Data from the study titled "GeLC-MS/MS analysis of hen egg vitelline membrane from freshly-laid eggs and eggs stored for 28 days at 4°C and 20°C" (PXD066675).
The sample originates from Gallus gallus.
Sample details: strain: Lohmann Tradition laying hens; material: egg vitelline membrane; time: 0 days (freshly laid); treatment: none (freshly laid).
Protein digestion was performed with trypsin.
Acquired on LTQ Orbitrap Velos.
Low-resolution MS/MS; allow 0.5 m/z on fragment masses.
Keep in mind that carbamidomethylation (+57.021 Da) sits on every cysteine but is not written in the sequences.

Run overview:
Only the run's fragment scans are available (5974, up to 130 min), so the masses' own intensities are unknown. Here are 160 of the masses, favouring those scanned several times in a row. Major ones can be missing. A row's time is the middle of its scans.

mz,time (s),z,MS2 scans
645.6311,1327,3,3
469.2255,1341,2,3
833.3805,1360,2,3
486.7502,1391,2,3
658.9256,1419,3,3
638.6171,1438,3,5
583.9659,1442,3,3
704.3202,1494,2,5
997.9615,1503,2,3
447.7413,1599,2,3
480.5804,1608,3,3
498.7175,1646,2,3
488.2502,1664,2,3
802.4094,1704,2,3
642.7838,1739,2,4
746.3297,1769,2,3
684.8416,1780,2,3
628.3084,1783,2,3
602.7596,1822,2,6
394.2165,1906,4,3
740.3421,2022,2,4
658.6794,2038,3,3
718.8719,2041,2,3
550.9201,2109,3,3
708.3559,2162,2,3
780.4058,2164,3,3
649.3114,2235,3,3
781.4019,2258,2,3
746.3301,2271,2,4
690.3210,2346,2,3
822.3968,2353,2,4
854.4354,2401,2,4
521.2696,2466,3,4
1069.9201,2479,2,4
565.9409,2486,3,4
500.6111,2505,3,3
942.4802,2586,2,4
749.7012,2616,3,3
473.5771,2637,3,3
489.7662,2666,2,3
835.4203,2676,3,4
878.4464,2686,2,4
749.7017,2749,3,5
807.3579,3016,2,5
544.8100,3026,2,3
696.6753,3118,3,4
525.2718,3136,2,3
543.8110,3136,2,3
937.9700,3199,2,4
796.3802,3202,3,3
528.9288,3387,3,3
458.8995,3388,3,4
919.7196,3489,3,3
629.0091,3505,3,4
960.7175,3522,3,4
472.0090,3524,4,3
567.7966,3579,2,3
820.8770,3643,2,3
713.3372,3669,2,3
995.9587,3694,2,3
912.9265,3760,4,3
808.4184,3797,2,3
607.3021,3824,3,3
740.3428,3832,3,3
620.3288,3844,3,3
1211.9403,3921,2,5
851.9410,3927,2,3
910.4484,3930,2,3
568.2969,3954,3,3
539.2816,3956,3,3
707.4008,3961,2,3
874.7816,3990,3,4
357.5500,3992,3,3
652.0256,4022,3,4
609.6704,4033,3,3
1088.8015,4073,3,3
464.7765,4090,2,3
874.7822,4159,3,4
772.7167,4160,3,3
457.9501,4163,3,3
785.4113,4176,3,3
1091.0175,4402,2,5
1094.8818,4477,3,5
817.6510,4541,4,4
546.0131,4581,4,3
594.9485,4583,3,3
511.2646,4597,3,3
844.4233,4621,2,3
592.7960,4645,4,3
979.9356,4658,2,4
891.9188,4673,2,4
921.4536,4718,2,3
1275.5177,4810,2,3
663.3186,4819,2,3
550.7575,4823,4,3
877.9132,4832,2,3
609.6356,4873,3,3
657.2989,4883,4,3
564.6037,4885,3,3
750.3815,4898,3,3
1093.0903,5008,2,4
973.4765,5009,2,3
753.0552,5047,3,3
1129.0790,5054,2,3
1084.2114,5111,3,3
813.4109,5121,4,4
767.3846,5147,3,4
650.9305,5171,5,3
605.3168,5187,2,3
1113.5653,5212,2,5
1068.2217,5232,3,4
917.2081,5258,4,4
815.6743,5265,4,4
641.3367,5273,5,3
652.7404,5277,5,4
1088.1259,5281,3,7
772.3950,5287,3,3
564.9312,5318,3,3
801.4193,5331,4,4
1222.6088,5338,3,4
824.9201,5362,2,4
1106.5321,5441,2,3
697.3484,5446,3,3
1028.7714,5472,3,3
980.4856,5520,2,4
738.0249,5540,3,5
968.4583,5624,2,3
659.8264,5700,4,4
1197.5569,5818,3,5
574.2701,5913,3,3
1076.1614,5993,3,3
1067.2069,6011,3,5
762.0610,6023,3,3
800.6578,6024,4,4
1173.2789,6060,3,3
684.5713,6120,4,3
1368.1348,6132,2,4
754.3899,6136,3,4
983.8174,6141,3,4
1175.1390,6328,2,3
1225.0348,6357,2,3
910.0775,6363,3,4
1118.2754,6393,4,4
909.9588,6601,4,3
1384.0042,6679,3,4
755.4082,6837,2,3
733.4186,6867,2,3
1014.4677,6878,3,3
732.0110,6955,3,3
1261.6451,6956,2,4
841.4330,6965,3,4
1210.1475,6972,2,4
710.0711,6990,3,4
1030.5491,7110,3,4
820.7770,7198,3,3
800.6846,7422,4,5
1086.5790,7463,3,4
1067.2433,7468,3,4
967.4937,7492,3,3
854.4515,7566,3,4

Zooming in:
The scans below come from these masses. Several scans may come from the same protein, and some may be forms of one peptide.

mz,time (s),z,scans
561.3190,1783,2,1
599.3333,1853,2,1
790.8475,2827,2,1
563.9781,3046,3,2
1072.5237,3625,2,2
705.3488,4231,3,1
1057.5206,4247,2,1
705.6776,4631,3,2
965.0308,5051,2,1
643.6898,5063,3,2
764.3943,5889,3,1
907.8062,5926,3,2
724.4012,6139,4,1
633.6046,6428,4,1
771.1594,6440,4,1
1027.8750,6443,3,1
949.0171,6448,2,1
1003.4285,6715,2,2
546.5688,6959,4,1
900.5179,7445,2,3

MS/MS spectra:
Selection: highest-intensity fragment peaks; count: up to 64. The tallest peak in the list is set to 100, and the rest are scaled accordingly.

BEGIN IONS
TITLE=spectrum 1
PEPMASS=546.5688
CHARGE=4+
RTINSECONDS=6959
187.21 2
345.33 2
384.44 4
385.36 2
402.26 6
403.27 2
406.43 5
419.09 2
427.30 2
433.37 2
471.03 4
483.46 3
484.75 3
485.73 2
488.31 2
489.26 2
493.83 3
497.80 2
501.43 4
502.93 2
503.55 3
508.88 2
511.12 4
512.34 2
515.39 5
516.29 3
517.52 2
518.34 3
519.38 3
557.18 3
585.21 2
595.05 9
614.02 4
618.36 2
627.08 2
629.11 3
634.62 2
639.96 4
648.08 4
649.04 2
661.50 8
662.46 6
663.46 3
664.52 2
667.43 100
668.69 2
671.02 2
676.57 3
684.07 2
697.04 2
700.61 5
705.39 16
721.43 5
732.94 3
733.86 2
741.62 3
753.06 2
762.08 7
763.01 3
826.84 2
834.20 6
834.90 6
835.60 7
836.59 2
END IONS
Suggested sequence: LNRNNLQLLSELLFLGTPK 0.99
From: Slit homolog 2 protein (SLIT2, A0A8V0Y6V4)
Ions assigned: 345.33 -> y3; 402.26 -> y4; 515.39 -> y5; 705.39 -> b12²⁺; 403.27 -> y4 M+1

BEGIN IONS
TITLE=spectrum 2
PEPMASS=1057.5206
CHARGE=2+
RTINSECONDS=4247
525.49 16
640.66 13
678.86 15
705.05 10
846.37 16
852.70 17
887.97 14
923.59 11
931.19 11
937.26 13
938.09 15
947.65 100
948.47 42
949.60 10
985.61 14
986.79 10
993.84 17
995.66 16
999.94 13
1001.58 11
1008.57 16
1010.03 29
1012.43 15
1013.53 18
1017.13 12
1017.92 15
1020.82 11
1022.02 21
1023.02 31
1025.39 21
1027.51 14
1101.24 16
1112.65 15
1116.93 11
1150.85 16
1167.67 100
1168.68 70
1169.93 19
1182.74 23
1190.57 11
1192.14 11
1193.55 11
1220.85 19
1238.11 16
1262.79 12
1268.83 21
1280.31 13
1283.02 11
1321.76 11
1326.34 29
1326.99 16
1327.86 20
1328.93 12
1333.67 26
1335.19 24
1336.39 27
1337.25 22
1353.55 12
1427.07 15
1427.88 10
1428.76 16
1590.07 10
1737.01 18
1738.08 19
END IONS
Suggested sequence: LQLNNLRAEDTGTYFCAK 0.99
From: Ig-like domain-containing protein (A0A8V0XL71)
Ions assigned: 525.49 -> y4; 846.37 -> y7; 947.65 -> y8; 1262.79 -> y11; 937.26 -> y16²⁺; 852.70 -> b7; 923.59 -> b8; 1167.67 -> b10; 1268.83 -> b11; 1427.07 -> b13; 1590.07 -> b14; 1737.01 -> b15; 948.47 -> y8 M+1; 1168.68 -> b10 M+1; 1427.88 -> b13 M+1; 1738.08 -> b15 M+1

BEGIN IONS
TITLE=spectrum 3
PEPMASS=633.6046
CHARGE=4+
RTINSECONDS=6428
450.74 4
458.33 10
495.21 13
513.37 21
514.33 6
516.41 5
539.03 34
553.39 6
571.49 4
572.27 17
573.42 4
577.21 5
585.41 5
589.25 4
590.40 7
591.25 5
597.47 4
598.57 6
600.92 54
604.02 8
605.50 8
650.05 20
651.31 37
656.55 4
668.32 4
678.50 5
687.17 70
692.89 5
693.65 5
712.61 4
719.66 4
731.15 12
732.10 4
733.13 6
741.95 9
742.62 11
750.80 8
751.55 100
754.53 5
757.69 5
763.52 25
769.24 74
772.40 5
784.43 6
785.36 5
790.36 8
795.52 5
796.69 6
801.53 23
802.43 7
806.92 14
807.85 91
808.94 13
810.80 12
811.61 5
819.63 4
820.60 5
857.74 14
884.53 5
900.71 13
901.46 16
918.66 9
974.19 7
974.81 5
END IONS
Suggested sequence: LNNNEFSVLEATGIFKKLPQLR 0.99
From: Slit homolog 2 protein (SLIT2, A0A8V0Y6V4)
Ions assigned: 513.37 -> y4; 754.53 -> y6; 651.31 -> y11²⁺; 458.33 -> y12³⁺; 807.85 -> y14²⁺; 539.03 -> y14³⁺; 900.71 -> y16²⁺; 600.92 -> y16³⁺; 650.05 -> y17³⁺; 769.24 -> y20³⁺; 585.41 -> b5; 741.95 -> y13-H2O²⁺; 901.46 -> b8-NH3; 495.21 -> y4-H2O or y13-H2O³⁺; 514.33 -> y4 M+1

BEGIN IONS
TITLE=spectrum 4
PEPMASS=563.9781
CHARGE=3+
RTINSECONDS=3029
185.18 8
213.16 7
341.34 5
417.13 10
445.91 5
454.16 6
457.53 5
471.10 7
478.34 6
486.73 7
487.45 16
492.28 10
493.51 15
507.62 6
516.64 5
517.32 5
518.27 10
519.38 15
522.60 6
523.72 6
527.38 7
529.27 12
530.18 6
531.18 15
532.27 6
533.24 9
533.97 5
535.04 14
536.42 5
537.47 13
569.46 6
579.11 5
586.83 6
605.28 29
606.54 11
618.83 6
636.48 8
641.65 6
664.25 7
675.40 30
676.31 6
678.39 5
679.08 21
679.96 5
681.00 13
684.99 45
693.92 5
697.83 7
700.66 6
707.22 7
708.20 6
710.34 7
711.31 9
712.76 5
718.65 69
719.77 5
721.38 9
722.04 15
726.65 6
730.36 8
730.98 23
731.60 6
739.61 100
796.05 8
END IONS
Suggested sequence: VLQLM(ox)ENKISTIER 0.99
From: Slit homolog 2 protein (SLIT2, A0A8V0Y6V4)
Ions assigned: 417.13 -> y3; 518.27 -> y4; 605.28 -> y5; 618.83 -> y10²⁺; 675.40 -> y11²⁺; 739.61 -> y12²⁺; 493.51 -> y12³⁺; 796.05 -> y13²⁺; 531.18 -> y13³⁺; 213.16 -> b2; 341.34 -> b3; 730.36 -> b6; 486.73 -> b8²⁺; 586.83 -> b10²⁺; 693.92 -> b12²⁺; 684.99 -> b12-H2O²⁺; 185.18 -> a2

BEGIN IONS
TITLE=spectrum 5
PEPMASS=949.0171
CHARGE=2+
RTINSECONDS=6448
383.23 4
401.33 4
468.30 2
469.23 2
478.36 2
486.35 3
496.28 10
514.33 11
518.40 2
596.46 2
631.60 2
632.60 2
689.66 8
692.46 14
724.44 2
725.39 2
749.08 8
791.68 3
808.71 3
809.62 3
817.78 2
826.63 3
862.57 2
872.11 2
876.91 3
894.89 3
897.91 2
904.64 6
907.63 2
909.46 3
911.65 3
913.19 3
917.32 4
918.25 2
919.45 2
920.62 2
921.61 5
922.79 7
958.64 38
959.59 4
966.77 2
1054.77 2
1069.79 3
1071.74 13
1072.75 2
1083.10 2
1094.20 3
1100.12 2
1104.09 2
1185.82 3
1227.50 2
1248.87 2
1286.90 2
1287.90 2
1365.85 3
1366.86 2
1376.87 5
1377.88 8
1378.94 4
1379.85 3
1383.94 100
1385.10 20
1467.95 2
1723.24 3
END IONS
Suggested sequence: GLTEIPTNLPETITEIR 0.99
From: Slit homolog 2 protein (SLIT2, A0A8V0Y6V4)
Ions assigned: 518.40 -> y4; 958.64 -> y8; 1071.74 -> y9; 1185.82 -> y10; 1383.94 -> y12; 692.46 -> y12²⁺; 749.08 -> y13²⁺; 401.33 -> b4; 514.33 -> b5; 826.63 -> b8; 1723.24 -> b16; 1365.85 -> y12-H2O; 383.23 -> b4-H2O; 496.28 -> b5-H2O; 808.71 -> b8-H2O; 921.61 -> b9-H2O; 922.79 -> b9-NH3; 486.35 -> a5; 959.59 -> y8 M+1; 1072.75 -> y9 M+1; 1385.10 -> y12 M+1

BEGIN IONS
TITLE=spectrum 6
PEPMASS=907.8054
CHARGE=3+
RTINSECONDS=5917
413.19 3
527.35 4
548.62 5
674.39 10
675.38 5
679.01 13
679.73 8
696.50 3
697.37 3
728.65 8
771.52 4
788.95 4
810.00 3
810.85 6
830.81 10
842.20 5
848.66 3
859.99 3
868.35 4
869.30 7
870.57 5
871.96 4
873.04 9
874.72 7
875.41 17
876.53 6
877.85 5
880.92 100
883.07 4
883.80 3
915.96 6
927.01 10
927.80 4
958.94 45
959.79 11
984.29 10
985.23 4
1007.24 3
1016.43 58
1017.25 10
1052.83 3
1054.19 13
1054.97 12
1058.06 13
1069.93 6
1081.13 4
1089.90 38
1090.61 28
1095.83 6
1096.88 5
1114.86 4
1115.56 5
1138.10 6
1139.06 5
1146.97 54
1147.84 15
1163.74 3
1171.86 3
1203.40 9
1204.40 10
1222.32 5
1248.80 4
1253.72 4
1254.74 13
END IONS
Suggested sequence: QSTLNFDSPLYVGGM(ox)PVKNNIAALR 0.90
From: Slit homolog 2 protein (SLIT2, A0A8V0Y6V4)
Ions assigned: 771.52 -> y7; 1095.83 -> y10; 679.01 -> y13²⁺; 728.65 -> y14²⁺; 810.00 -> y15²⁺; 958.94 -> y18²⁺; 1016.43 -> y19²⁺; 1203.40 -> y22²⁺; 1253.72 -> y23²⁺; 527.35 -> b5-NH3; 875.41 -> b8-H2O; 674.39 -> b6-NH3 or b12-H2O²⁺; 1089.90 -> y20²⁺ or b20²⁺; 1146.97 -> y21²⁺ or b21²⁺; 876.53 -> b8-H2O M+1; 1096.88 -> y10 M+1

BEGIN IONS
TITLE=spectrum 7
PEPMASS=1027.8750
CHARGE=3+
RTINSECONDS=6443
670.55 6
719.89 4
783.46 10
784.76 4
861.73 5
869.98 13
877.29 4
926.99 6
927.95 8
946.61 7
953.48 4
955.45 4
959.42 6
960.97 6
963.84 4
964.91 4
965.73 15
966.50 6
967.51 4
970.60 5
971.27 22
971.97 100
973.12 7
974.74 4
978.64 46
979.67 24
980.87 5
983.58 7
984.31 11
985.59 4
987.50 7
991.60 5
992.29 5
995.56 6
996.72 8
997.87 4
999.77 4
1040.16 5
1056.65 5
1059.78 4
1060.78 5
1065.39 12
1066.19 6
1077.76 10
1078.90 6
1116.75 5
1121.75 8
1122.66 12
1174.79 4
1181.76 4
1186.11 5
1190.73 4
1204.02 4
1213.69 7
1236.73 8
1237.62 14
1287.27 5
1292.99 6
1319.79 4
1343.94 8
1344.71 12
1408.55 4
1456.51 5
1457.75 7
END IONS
Suggested sequence: GIPKDVTELYLDGNQFTLVPKELSNYK 0.99
From: Slit homolog 2 protein (SLIT2, A0A8V0Y6V4)
Ions assigned: 978.64 -> y8; 1077.76 -> y9; 1190.73 -> y10; 983.58 -> y17²⁺; 1065.39 -> y18²⁺; 1121.75 -> y19²⁺; 1236.73 -> y21²⁺; 1343.94 -> y23²⁺; 1456.51 -> y25²⁺; 971.27 -> y25³⁺; 953.48 -> b9; 1116.75 -> b10; 1344.71 -> b12; 946.61 -> b17²⁺; 979.67 -> y8 M+1; 1078.90 -> y9 M+1

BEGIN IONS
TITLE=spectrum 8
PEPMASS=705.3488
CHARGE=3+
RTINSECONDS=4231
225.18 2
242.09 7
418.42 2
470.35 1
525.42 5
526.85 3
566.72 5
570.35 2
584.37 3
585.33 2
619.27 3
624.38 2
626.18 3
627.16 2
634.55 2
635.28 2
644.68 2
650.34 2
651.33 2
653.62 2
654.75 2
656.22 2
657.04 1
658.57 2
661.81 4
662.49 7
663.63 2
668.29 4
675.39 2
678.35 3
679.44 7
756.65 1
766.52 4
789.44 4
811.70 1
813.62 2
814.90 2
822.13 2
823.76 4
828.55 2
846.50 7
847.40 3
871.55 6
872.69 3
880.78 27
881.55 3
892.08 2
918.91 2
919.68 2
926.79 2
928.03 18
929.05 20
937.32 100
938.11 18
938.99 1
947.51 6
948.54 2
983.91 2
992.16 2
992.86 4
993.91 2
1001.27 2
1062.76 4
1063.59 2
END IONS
The same neutral mass as scan 2, at another charge and at about the same time. The peaks in common include that scan's y4, y7, y8 and y16²⁺.
Suggested sequence: LQLNNLRAEDTGTYFCAK 0.99
From: Ig-like domain-containing protein (A0A8V0XL71)
Ions assigned: 525.42 -> y4; 789.44 -> y6; 846.50 -> y7; 947.51 -> y8; 766.52 -> y13²⁺; 823.76 -> y14²⁺; 880.78 -> y15²⁺; 937.32 -> y16²⁺; 1001.27 -> y17²⁺; 242.09 -> b2; 526.85 -> b9²⁺; 584.37 -> b10²⁺; 828.55 -> y7-H2O; 928.03 -> y16-H2O²⁺; 225.18 -> b2-NH3; 679.44 -> b6-NH3; 847.40 -> y7 M+1; 948.54 -> y8 M+1

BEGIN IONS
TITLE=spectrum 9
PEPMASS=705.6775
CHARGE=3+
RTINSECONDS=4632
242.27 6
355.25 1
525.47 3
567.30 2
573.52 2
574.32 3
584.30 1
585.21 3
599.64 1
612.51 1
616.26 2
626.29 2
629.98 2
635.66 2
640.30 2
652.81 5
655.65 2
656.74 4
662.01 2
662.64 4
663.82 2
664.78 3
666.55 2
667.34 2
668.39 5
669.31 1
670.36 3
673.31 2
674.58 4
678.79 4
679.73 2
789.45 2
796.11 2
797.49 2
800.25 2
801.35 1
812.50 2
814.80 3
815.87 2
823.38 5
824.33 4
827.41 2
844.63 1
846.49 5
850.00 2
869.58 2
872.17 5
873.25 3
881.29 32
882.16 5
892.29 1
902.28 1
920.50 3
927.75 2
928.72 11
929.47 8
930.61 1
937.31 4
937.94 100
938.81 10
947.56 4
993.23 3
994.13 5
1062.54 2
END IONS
Compared with scan 2, the neutral mass is about 0.98 Da heavier. Recurring here: that scan's y4, y7 and y8.
Suggested sequence: LQLN(deam)NLRAEDTGTYFCAK 0.80 / LQLNN(deam)LRAEDTGTYFCAK 0.20
The peaks do not settle the modification site.
From: Ig-like domain-containing protein (A0A8V0XL71)
Ions assigned, assuming the first: 525.47 -> y4; 846.49 -> y7; 947.56 -> y8; 881.29 -> y15²⁺; 937.94 -> y16²⁺; 242.27 -> b2; 635.66 -> b11²⁺; 796.11 -> b14²⁺; 670.36 -> y5-H2O; 929.47 -> y8-H2O; 928.72 -> y16-H2O²⁺; 930.61 -> y8-H2O M+1

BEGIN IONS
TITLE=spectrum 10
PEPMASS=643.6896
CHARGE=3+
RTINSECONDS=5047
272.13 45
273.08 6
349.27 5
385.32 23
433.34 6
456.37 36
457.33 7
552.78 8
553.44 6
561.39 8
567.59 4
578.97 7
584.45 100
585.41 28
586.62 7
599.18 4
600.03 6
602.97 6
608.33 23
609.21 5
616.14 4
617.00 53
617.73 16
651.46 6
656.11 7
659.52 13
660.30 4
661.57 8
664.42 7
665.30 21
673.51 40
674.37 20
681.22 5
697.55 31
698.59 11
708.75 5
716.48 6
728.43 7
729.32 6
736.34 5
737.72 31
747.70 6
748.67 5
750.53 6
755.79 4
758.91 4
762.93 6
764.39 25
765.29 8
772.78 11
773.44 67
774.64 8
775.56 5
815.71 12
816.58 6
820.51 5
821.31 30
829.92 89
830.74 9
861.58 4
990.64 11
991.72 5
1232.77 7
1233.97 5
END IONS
Suggested sequence: LYRLDLSENQIQAIPR 0.99
From: Slit homolog 2 protein (SLIT2, A0A8V0Y6V4)
Ions assigned: 272.13 -> y2; 385.32 -> y3; 456.37 -> y4; 584.45 -> y5; 697.55 -> y6; 349.27 -> y6²⁺; 433.34 -> b3; 661.57 -> b5; 861.58 -> b7; 990.64 -> b8; 552.78 -> b9²⁺; 1232.77 -> b10; 617.00 -> b10²⁺; 673.51 -> b11²⁺; 737.72 -> b12²⁺; 772.78 -> b13²⁺; 829.92 -> b14²⁺; 664.42 -> b11-H2O²⁺; 728.43 -> b12-H2O²⁺; 820.51 -> b14-H2O²⁺; 764.39 -> b13-H2O²⁺ or b13-NH3²⁺; 457.33 -> y4 M+1; 585.41 -> y5 M+1; 698.59 -> y6 M+1; 991.72 -> b8 M+1

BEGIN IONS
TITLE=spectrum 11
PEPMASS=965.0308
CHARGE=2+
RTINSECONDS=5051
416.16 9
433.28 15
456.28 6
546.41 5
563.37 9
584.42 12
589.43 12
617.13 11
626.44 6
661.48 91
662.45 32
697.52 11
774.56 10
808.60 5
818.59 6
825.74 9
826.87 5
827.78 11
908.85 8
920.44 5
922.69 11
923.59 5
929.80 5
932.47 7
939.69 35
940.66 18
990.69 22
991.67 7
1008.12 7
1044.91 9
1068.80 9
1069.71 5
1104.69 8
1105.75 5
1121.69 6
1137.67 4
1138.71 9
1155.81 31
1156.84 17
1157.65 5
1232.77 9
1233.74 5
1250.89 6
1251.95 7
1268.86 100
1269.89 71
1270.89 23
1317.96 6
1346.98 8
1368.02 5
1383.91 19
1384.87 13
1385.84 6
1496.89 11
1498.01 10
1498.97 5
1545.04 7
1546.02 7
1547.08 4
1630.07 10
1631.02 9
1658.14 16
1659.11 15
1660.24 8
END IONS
The same neutral mass as scan 10, in a different charge state and at about the same time. The peaks in common include that scan's b3, b5, b8, b10, b10²⁺, y4, y5 and y6.
Suggested sequence: LYRLDLSENQIQAIPR 0.99
From: Slit homolog 2 protein (SLIT2, A0A8V0Y6V4)
Ions assigned: 456.28 -> y4; 584.42 -> y5; 697.52 -> y6; 825.74 -> y7; 939.69 -> y8; 1068.80 -> y9; 1155.81 -> y10; 1268.86 -> y11; 1383.91 -> y12; 1496.89 -> y13; 908.85 -> y15²⁺; 433.28 -> b3; 546.41 -> b4; 661.48 -> b5; 774.56 -> b6; 990.69 -> b8; 1104.69 -> b9; 1232.77 -> b10; 617.13 -> b10²⁺; 1545.04 -> b13; 1658.14 -> b14; 808.60 -> y7-NH3; 922.69 -> y8-NH3; 1137.67 -> y10-H2O; 1138.71 -> y10-NH3; 1250.89 -> y11-H2O; 1630.07 -> a14; 662.45 -> b5 M+1; 826.87 -> y7 M+1; 923.59 -> y8-NH3 M+1; 940.66 -> y8 M+1; 991.67 -> b8 M+1; 1069.71 -> y9 M+1; 1105.75 -> b9 M+1; 1156.84 -> y10 M+1; 1233.74 -> b10 M+1; 1269.89 -> y11 M+1; 1384.87 -> y12 M+1; 1498.01 -> y13 M+1; 1546.02 -> b13 M+1; 1659.11 -> b14 M+1

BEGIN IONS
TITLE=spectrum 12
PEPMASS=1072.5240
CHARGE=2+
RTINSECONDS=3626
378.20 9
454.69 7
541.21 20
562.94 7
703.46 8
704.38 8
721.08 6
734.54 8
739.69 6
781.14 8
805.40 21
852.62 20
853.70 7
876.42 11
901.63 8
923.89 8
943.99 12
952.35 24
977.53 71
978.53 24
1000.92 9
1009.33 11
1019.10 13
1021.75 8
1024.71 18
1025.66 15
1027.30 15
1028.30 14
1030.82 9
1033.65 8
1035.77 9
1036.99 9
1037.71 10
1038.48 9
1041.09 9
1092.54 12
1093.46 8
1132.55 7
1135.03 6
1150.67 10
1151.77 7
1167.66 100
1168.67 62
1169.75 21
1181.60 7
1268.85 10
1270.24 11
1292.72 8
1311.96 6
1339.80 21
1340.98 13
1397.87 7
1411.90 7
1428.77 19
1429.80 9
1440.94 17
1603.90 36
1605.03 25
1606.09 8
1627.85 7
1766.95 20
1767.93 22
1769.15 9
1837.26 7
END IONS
Suggested sequence: LQLNNLRAEDTATYYCAK 0.99
From: a variant or close relative of Ig-like domain-containing protein (A0A8V0XLK0)
Ions assigned: 378.20 -> y3; 541.21 -> y4; 704.38 -> y5; 805.40 -> y6; 876.42 -> y7; 977.53 -> y8; 1092.54 -> y9; 1292.72 -> y11; 952.35 -> y16²⁺; 852.62 -> b7; 1167.66 -> b10; 1268.85 -> b11; 1339.80 -> b12; 1440.94 -> b13; 721.08 -> b13²⁺; 1603.90 -> b14; 1766.95 -> b15; 1150.67 -> b10-NH3; 1024.71 -> a9; 853.70 -> b7 M+1; 978.53 -> y8 M+1; 1093.46 -> y9 M+1; 1151.77 -> b10-NH3 M+1; 1168.67 -> b10 M+1; 1340.98 -> b12 M+1; 1605.03 -> b14 M+1; 1767.93 -> b15 M+1

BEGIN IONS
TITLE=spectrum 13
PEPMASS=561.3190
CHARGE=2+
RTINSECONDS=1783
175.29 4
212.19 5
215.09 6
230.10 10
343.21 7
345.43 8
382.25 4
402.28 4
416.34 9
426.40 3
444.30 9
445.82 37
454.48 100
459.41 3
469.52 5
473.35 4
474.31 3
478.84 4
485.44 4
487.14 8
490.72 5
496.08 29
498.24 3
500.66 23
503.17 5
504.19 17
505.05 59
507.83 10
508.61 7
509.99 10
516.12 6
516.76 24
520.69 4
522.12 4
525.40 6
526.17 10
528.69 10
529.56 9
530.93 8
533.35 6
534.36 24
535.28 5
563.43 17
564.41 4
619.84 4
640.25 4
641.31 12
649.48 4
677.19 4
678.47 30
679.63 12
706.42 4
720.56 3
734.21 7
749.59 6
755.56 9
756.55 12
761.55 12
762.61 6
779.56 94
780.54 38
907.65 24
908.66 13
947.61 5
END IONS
Suggested sequence: ITKTDFAGLR 0.99
From: Slit homolog 2 protein (SLIT2, A0A8V0Y6V4)
Ions assigned: 175.29 -> y1; 345.43 -> y3; 416.34 -> y4; 563.43 -> y5; 678.47 -> y6; 779.56 -> y7; 907.65 -> y8; 454.48 -> y8²⁺; 505.05 -> y9²⁺; 343.21 -> b3; 444.30 -> b4; 706.42 -> b6; 947.61 -> b9; 761.55 -> y7-H2O; 496.08 -> y9-H2O²⁺; 426.40 -> b4-H2O; 564.41 -> y5 M+1; 679.63 -> y6 M+1; 780.54 -> y7 M+1; 908.66 -> y8 M+1

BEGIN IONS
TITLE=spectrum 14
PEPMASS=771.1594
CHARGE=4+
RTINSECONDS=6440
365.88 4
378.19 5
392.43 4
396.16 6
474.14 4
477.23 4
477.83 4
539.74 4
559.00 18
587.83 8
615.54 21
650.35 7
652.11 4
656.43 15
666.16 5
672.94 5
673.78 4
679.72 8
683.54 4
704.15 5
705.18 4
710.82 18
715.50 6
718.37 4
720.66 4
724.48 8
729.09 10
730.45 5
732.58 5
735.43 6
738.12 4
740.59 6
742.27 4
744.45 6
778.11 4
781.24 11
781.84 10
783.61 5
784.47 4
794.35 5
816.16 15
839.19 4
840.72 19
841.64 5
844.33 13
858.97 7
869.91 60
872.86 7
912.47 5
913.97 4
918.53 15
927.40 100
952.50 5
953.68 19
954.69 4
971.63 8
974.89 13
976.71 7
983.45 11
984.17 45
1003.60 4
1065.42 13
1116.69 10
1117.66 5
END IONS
Same neutral mass as scan 7, in a different charge state and at about the same time. The peaks in common include that scan's b9, b10, y17²⁺, y18²⁺ and y25³⁺.
Suggested sequence: GIPKDVTELYLDGNQFTLVPKELSNYK 0.90
From: Slit homolog 2 protein (SLIT2, A0A8V0Y6V4)
Ions assigned: 869.91 -> y15²⁺; 927.40 -> y16²⁺; 983.45 -> y17²⁺; 656.43 -> y17³⁺; 1065.42 -> y18²⁺; 710.82 -> y18³⁺; 971.63 -> y25³⁺; 840.72 -> b8; 953.68 -> b9; 1116.69 -> b10; 559.00 -> b10²⁺; 615.54 -> b11²⁺; 974.89 -> y17-H2O²⁺; 841.64 -> b8 M+1; 954.69 -> b9 M+1; 1117.66 -> b10 M+1

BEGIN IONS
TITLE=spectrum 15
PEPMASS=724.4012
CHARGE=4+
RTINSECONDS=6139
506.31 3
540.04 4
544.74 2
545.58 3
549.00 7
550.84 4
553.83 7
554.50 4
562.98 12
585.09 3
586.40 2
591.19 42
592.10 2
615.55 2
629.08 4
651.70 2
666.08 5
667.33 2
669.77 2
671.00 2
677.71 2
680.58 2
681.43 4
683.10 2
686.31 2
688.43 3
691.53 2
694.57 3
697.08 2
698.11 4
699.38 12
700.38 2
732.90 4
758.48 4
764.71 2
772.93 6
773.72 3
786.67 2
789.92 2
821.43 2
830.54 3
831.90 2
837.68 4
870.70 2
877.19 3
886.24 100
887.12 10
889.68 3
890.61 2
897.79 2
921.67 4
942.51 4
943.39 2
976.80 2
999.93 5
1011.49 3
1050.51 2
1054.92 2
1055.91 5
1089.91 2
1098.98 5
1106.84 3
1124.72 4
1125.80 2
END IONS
Suggested sequence: GKGLTEIPTNLPETITEIRLEQNSIK 0.90
From: Slit homolog 2 protein (SLIT2, A0A8V0Y6V4)
Ions assigned: 886.24 -> y15²⁺; 591.19 -> y15³⁺; 586.40 -> b6; 699.38 -> b7; 1011.49 -> b10; 1124.72 -> b11; 562.98 -> b11²⁺; 681.43 -> b7-H2O; 1125.80 -> b11 M+1

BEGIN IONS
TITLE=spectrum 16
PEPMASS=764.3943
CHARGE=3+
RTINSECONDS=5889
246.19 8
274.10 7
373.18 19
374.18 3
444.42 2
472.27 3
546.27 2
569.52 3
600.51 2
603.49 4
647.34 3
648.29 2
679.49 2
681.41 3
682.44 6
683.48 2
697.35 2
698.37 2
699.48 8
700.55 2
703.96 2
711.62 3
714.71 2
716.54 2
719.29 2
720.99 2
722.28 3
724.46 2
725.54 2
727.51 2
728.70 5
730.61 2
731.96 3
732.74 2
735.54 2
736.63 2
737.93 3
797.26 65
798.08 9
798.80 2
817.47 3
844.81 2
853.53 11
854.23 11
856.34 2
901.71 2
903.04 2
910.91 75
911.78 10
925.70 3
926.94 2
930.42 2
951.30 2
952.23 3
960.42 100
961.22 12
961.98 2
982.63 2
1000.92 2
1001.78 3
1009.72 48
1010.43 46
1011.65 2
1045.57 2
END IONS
Suggested sequence: CLVVNLPSDSSLSVTWTREK 0.90
From: Ig-like domain-containing protein (A0A8V0XLK0)
Ions assigned: 647.34 -> y11²⁺; 797.26 -> y14²⁺; 853.53 -> y15²⁺; 910.91 -> y16²⁺; 960.42 -> y17²⁺; 1009.72 -> y18²⁺; 274.10 -> b2; 373.18 -> b3; 472.27 -> b4; 699.48 -> b6; 930.42 -> b17²⁺; 681.41 -> b6-H2O; 682.44 -> b6-NH3; 246.19 -> a2; 374.18 -> b3 M+1; 683.48 -> b6-NH3 M+1; 700.55 -> b6 M+1

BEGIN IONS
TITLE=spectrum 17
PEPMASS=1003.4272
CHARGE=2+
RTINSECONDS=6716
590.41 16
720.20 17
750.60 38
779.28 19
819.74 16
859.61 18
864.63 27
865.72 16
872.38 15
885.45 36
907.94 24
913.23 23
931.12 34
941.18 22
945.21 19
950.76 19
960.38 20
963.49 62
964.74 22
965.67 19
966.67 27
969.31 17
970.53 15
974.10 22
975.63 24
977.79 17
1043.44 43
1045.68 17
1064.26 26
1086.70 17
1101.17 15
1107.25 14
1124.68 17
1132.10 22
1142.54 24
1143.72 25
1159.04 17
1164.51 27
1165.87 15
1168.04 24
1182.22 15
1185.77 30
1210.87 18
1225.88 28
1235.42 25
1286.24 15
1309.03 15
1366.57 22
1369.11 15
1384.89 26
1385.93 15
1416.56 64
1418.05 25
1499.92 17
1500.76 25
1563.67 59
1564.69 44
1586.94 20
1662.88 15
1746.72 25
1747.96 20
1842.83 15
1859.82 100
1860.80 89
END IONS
Suggested sequence: EITVFGGCVCNFDSCIQ 0.99
From: Mucin 6, oligomeric mucus/gel-forming (A0A8V0ZRJ7)
Ions assigned: 1043.44 -> y8; 1142.54 -> y9; 1416.56 -> y12; 1563.67 -> y13; 590.41 -> b5; 963.49 -> b9; 1746.72 -> b15; 1859.82 -> b16; 1366.57 -> b12-H2O; 1842.83 -> b16-NH3; 1564.69 -> y13 M+1; 1860.80 -> b16 M+1

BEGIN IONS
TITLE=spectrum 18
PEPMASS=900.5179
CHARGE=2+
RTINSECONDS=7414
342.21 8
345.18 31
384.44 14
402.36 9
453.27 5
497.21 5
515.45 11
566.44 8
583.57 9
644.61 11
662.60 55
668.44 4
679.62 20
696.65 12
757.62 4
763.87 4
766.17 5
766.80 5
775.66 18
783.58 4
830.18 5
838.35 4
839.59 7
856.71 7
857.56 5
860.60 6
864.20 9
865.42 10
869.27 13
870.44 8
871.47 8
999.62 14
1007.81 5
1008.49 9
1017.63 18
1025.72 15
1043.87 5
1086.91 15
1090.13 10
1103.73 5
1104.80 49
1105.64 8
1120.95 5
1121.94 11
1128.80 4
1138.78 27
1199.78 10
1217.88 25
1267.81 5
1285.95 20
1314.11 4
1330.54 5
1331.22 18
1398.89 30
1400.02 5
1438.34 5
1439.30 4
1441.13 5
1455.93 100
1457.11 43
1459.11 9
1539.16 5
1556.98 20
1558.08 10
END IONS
Relative to scan 1, the neutral mass is about 383.22 Da lighter. The peaks in common include that scan's y3, y4 and y5.
Suggested sequence: NNLQLLSELLFLGTPK 0.99
From: Slit homolog 2 protein (SLIT2, A0A8V0Y6V4)
Ions assigned: 345.18 -> y3; 402.36 -> y4; 515.45 -> y5; 662.60 -> y6; 775.66 -> y7; 1017.63 -> y9; 1104.80 -> y10; 1217.88 -> y11; 1459.11 -> y13; 342.21 -> b3; 583.57 -> b5; 696.65 -> b6; 783.58 -> b7; 1025.72 -> b9; 1138.78 -> b10; 1285.95 -> b11; 1398.89 -> b12; 1455.93 -> b13; 1556.98 -> b14; 384.44 -> y4-H2O; 644.61 -> y6-H2O; 757.62 -> y7-H2O; 1199.78 -> y11-H2O; 1441.13 -> y13-H2O; 453.27 -> b4-NH3; 566.44 -> b5-NH3; 679.62 -> b6-NH3; 1007.81 -> b9-H2O; 1267.81 -> b11-H2O; 1105.64 -> y10 M+1; 1400.02 -> b12 M+1; 1457.11 -> b13 M+1; 1558.08 -> b14 M+1

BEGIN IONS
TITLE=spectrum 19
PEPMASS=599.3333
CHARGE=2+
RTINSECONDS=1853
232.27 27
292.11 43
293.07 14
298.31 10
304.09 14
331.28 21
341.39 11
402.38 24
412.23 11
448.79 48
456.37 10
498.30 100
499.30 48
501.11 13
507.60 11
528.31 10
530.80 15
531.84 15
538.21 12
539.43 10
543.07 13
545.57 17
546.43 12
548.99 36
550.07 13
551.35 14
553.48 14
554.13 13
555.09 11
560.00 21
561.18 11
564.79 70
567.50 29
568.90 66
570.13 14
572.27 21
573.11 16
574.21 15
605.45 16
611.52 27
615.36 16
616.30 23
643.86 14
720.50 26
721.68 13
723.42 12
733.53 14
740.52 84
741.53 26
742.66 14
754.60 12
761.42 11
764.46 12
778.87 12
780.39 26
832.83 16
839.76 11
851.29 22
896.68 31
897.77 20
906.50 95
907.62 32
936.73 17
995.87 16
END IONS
Suggested sequence: TTVGVELHVSR 0.99
From: Zona pellucida glycoprotein 2 (ZP2, A0A8V0YZB1)
Ions assigned: 611.52 -> y5; 740.52 -> y6; 839.76 -> y7; 896.68 -> y8; 448.79 -> y8²⁺; 548.99 -> y10²⁺; 936.73 -> b9; 341.39 -> b4-H2O; 331.28 -> a4; 498.30 -> y4 or y9²⁺; 741.53 -> y6 M+1; 897.77 -> y8 M+1

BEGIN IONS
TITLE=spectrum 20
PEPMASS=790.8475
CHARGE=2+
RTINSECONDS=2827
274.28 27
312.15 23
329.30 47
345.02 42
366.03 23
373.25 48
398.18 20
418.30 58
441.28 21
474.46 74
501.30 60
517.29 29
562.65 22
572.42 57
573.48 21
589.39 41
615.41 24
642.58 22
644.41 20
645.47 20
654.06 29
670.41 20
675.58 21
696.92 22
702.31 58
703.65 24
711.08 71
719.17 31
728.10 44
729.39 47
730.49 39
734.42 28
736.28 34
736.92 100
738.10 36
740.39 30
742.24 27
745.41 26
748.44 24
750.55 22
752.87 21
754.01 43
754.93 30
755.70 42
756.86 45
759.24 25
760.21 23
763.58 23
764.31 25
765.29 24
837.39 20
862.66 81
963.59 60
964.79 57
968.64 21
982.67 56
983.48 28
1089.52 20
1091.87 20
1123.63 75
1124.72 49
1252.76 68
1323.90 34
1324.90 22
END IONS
Suggested sequence: CPAECTCLDTVVR 0.99
From: Slit homolog 2 protein (SLIT2, A0A8V0Y6V4)
Ions assigned: 274.28 -> y2; 373.25 -> y3; 474.46 -> y4; 589.39 -> y5; 702.31 -> y6; 862.66 -> y7; 963.59 -> y8; 1123.63 -> y9; 562.65 -> y9²⁺; 1252.76 -> y10; 1323.90 -> y11; 711.08 -> y12²⁺; 329.30 -> b3; 719.17 -> b6; 1089.52 -> b9-H2O; 1124.72 -> y9 M+1; 1324.90 -> y11 M+1

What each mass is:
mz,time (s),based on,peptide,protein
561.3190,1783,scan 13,ITKTDFAGLR,SLIT2
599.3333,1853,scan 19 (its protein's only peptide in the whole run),TTVGVELHVSR,ZP2 (rests on one peptide)
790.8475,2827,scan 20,CPAECTCLDTVVR,SLIT2
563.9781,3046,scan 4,VLQLM(ox)ENKISTIER,SLIT2
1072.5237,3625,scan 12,LQLNNLRAEDTATYYCAK,a variant or close relative of Ig-like domain-containing protein (A0A8V0XLK0)
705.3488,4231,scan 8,LQLNNLRAEDTGTYFCAK,Ig-like domain-containing protein (A0A8V0XL71)
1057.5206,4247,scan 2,LQLNNLRAEDTGTYFCAK,Ig-like domain-containing protein (A0A8V0XL71)
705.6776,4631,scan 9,LQLN(deam)NLRAEDTGTYFCAK (site uncertain),Ig-like domain-containing protein (A0A8V0XL71)
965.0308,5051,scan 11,LYRLDLSENQIQAIPR,SLIT2
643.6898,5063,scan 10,LYRLDLSENQIQAIPR,SLIT2
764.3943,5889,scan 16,CLVVNLPSDSSLSVTWTREK,Ig-like domain-containing protein (A0A8V0XLK0)
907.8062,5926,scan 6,QSTLNFDSPLYVGGM(ox)PVKNNIAALR,SLIT2
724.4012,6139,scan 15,GKGLTEIPTNLPETITEIRLEQNSIK,SLIT2
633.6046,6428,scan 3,LNNNEFSVLEATGIFKKLPQLR,SLIT2
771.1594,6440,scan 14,GIPKDVTELYLDGNQFTLVPKELSNYK,SLIT2
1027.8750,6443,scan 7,GIPKDVTELYLDGNQFTLVPKELSNYK,SLIT2
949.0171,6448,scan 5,GLTEIPTNLPETITEIR,SLIT2
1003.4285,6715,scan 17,EITVFGGCVCNFDSCIQ,"Mucin 6, oligomeric mucus/gel-forming (A0A8V0ZRJ7)"
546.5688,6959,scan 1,LNRNNLQLLSELLFLGTPK,SLIT2
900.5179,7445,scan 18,NNLQLLSELLFLGTPK,SLIT2

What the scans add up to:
- Scans 1, 3, 4, 5, 6, 7, 10, 11, 13, 14, 15, 18 and 20: 11 peptides of Slit homolog 2 protein (SLIT2, A0A8V0Y6V4). These scans cover residues 69-78, 82-95, 109-143, 291-316, 535-556, 722-734, 746-772 and 1274-1298 of its 1533 residues.
- Scans 12 and 16: 2 peptides of Ig-like domain-containing protein (A0A8V0XLK0) or of its close relatives.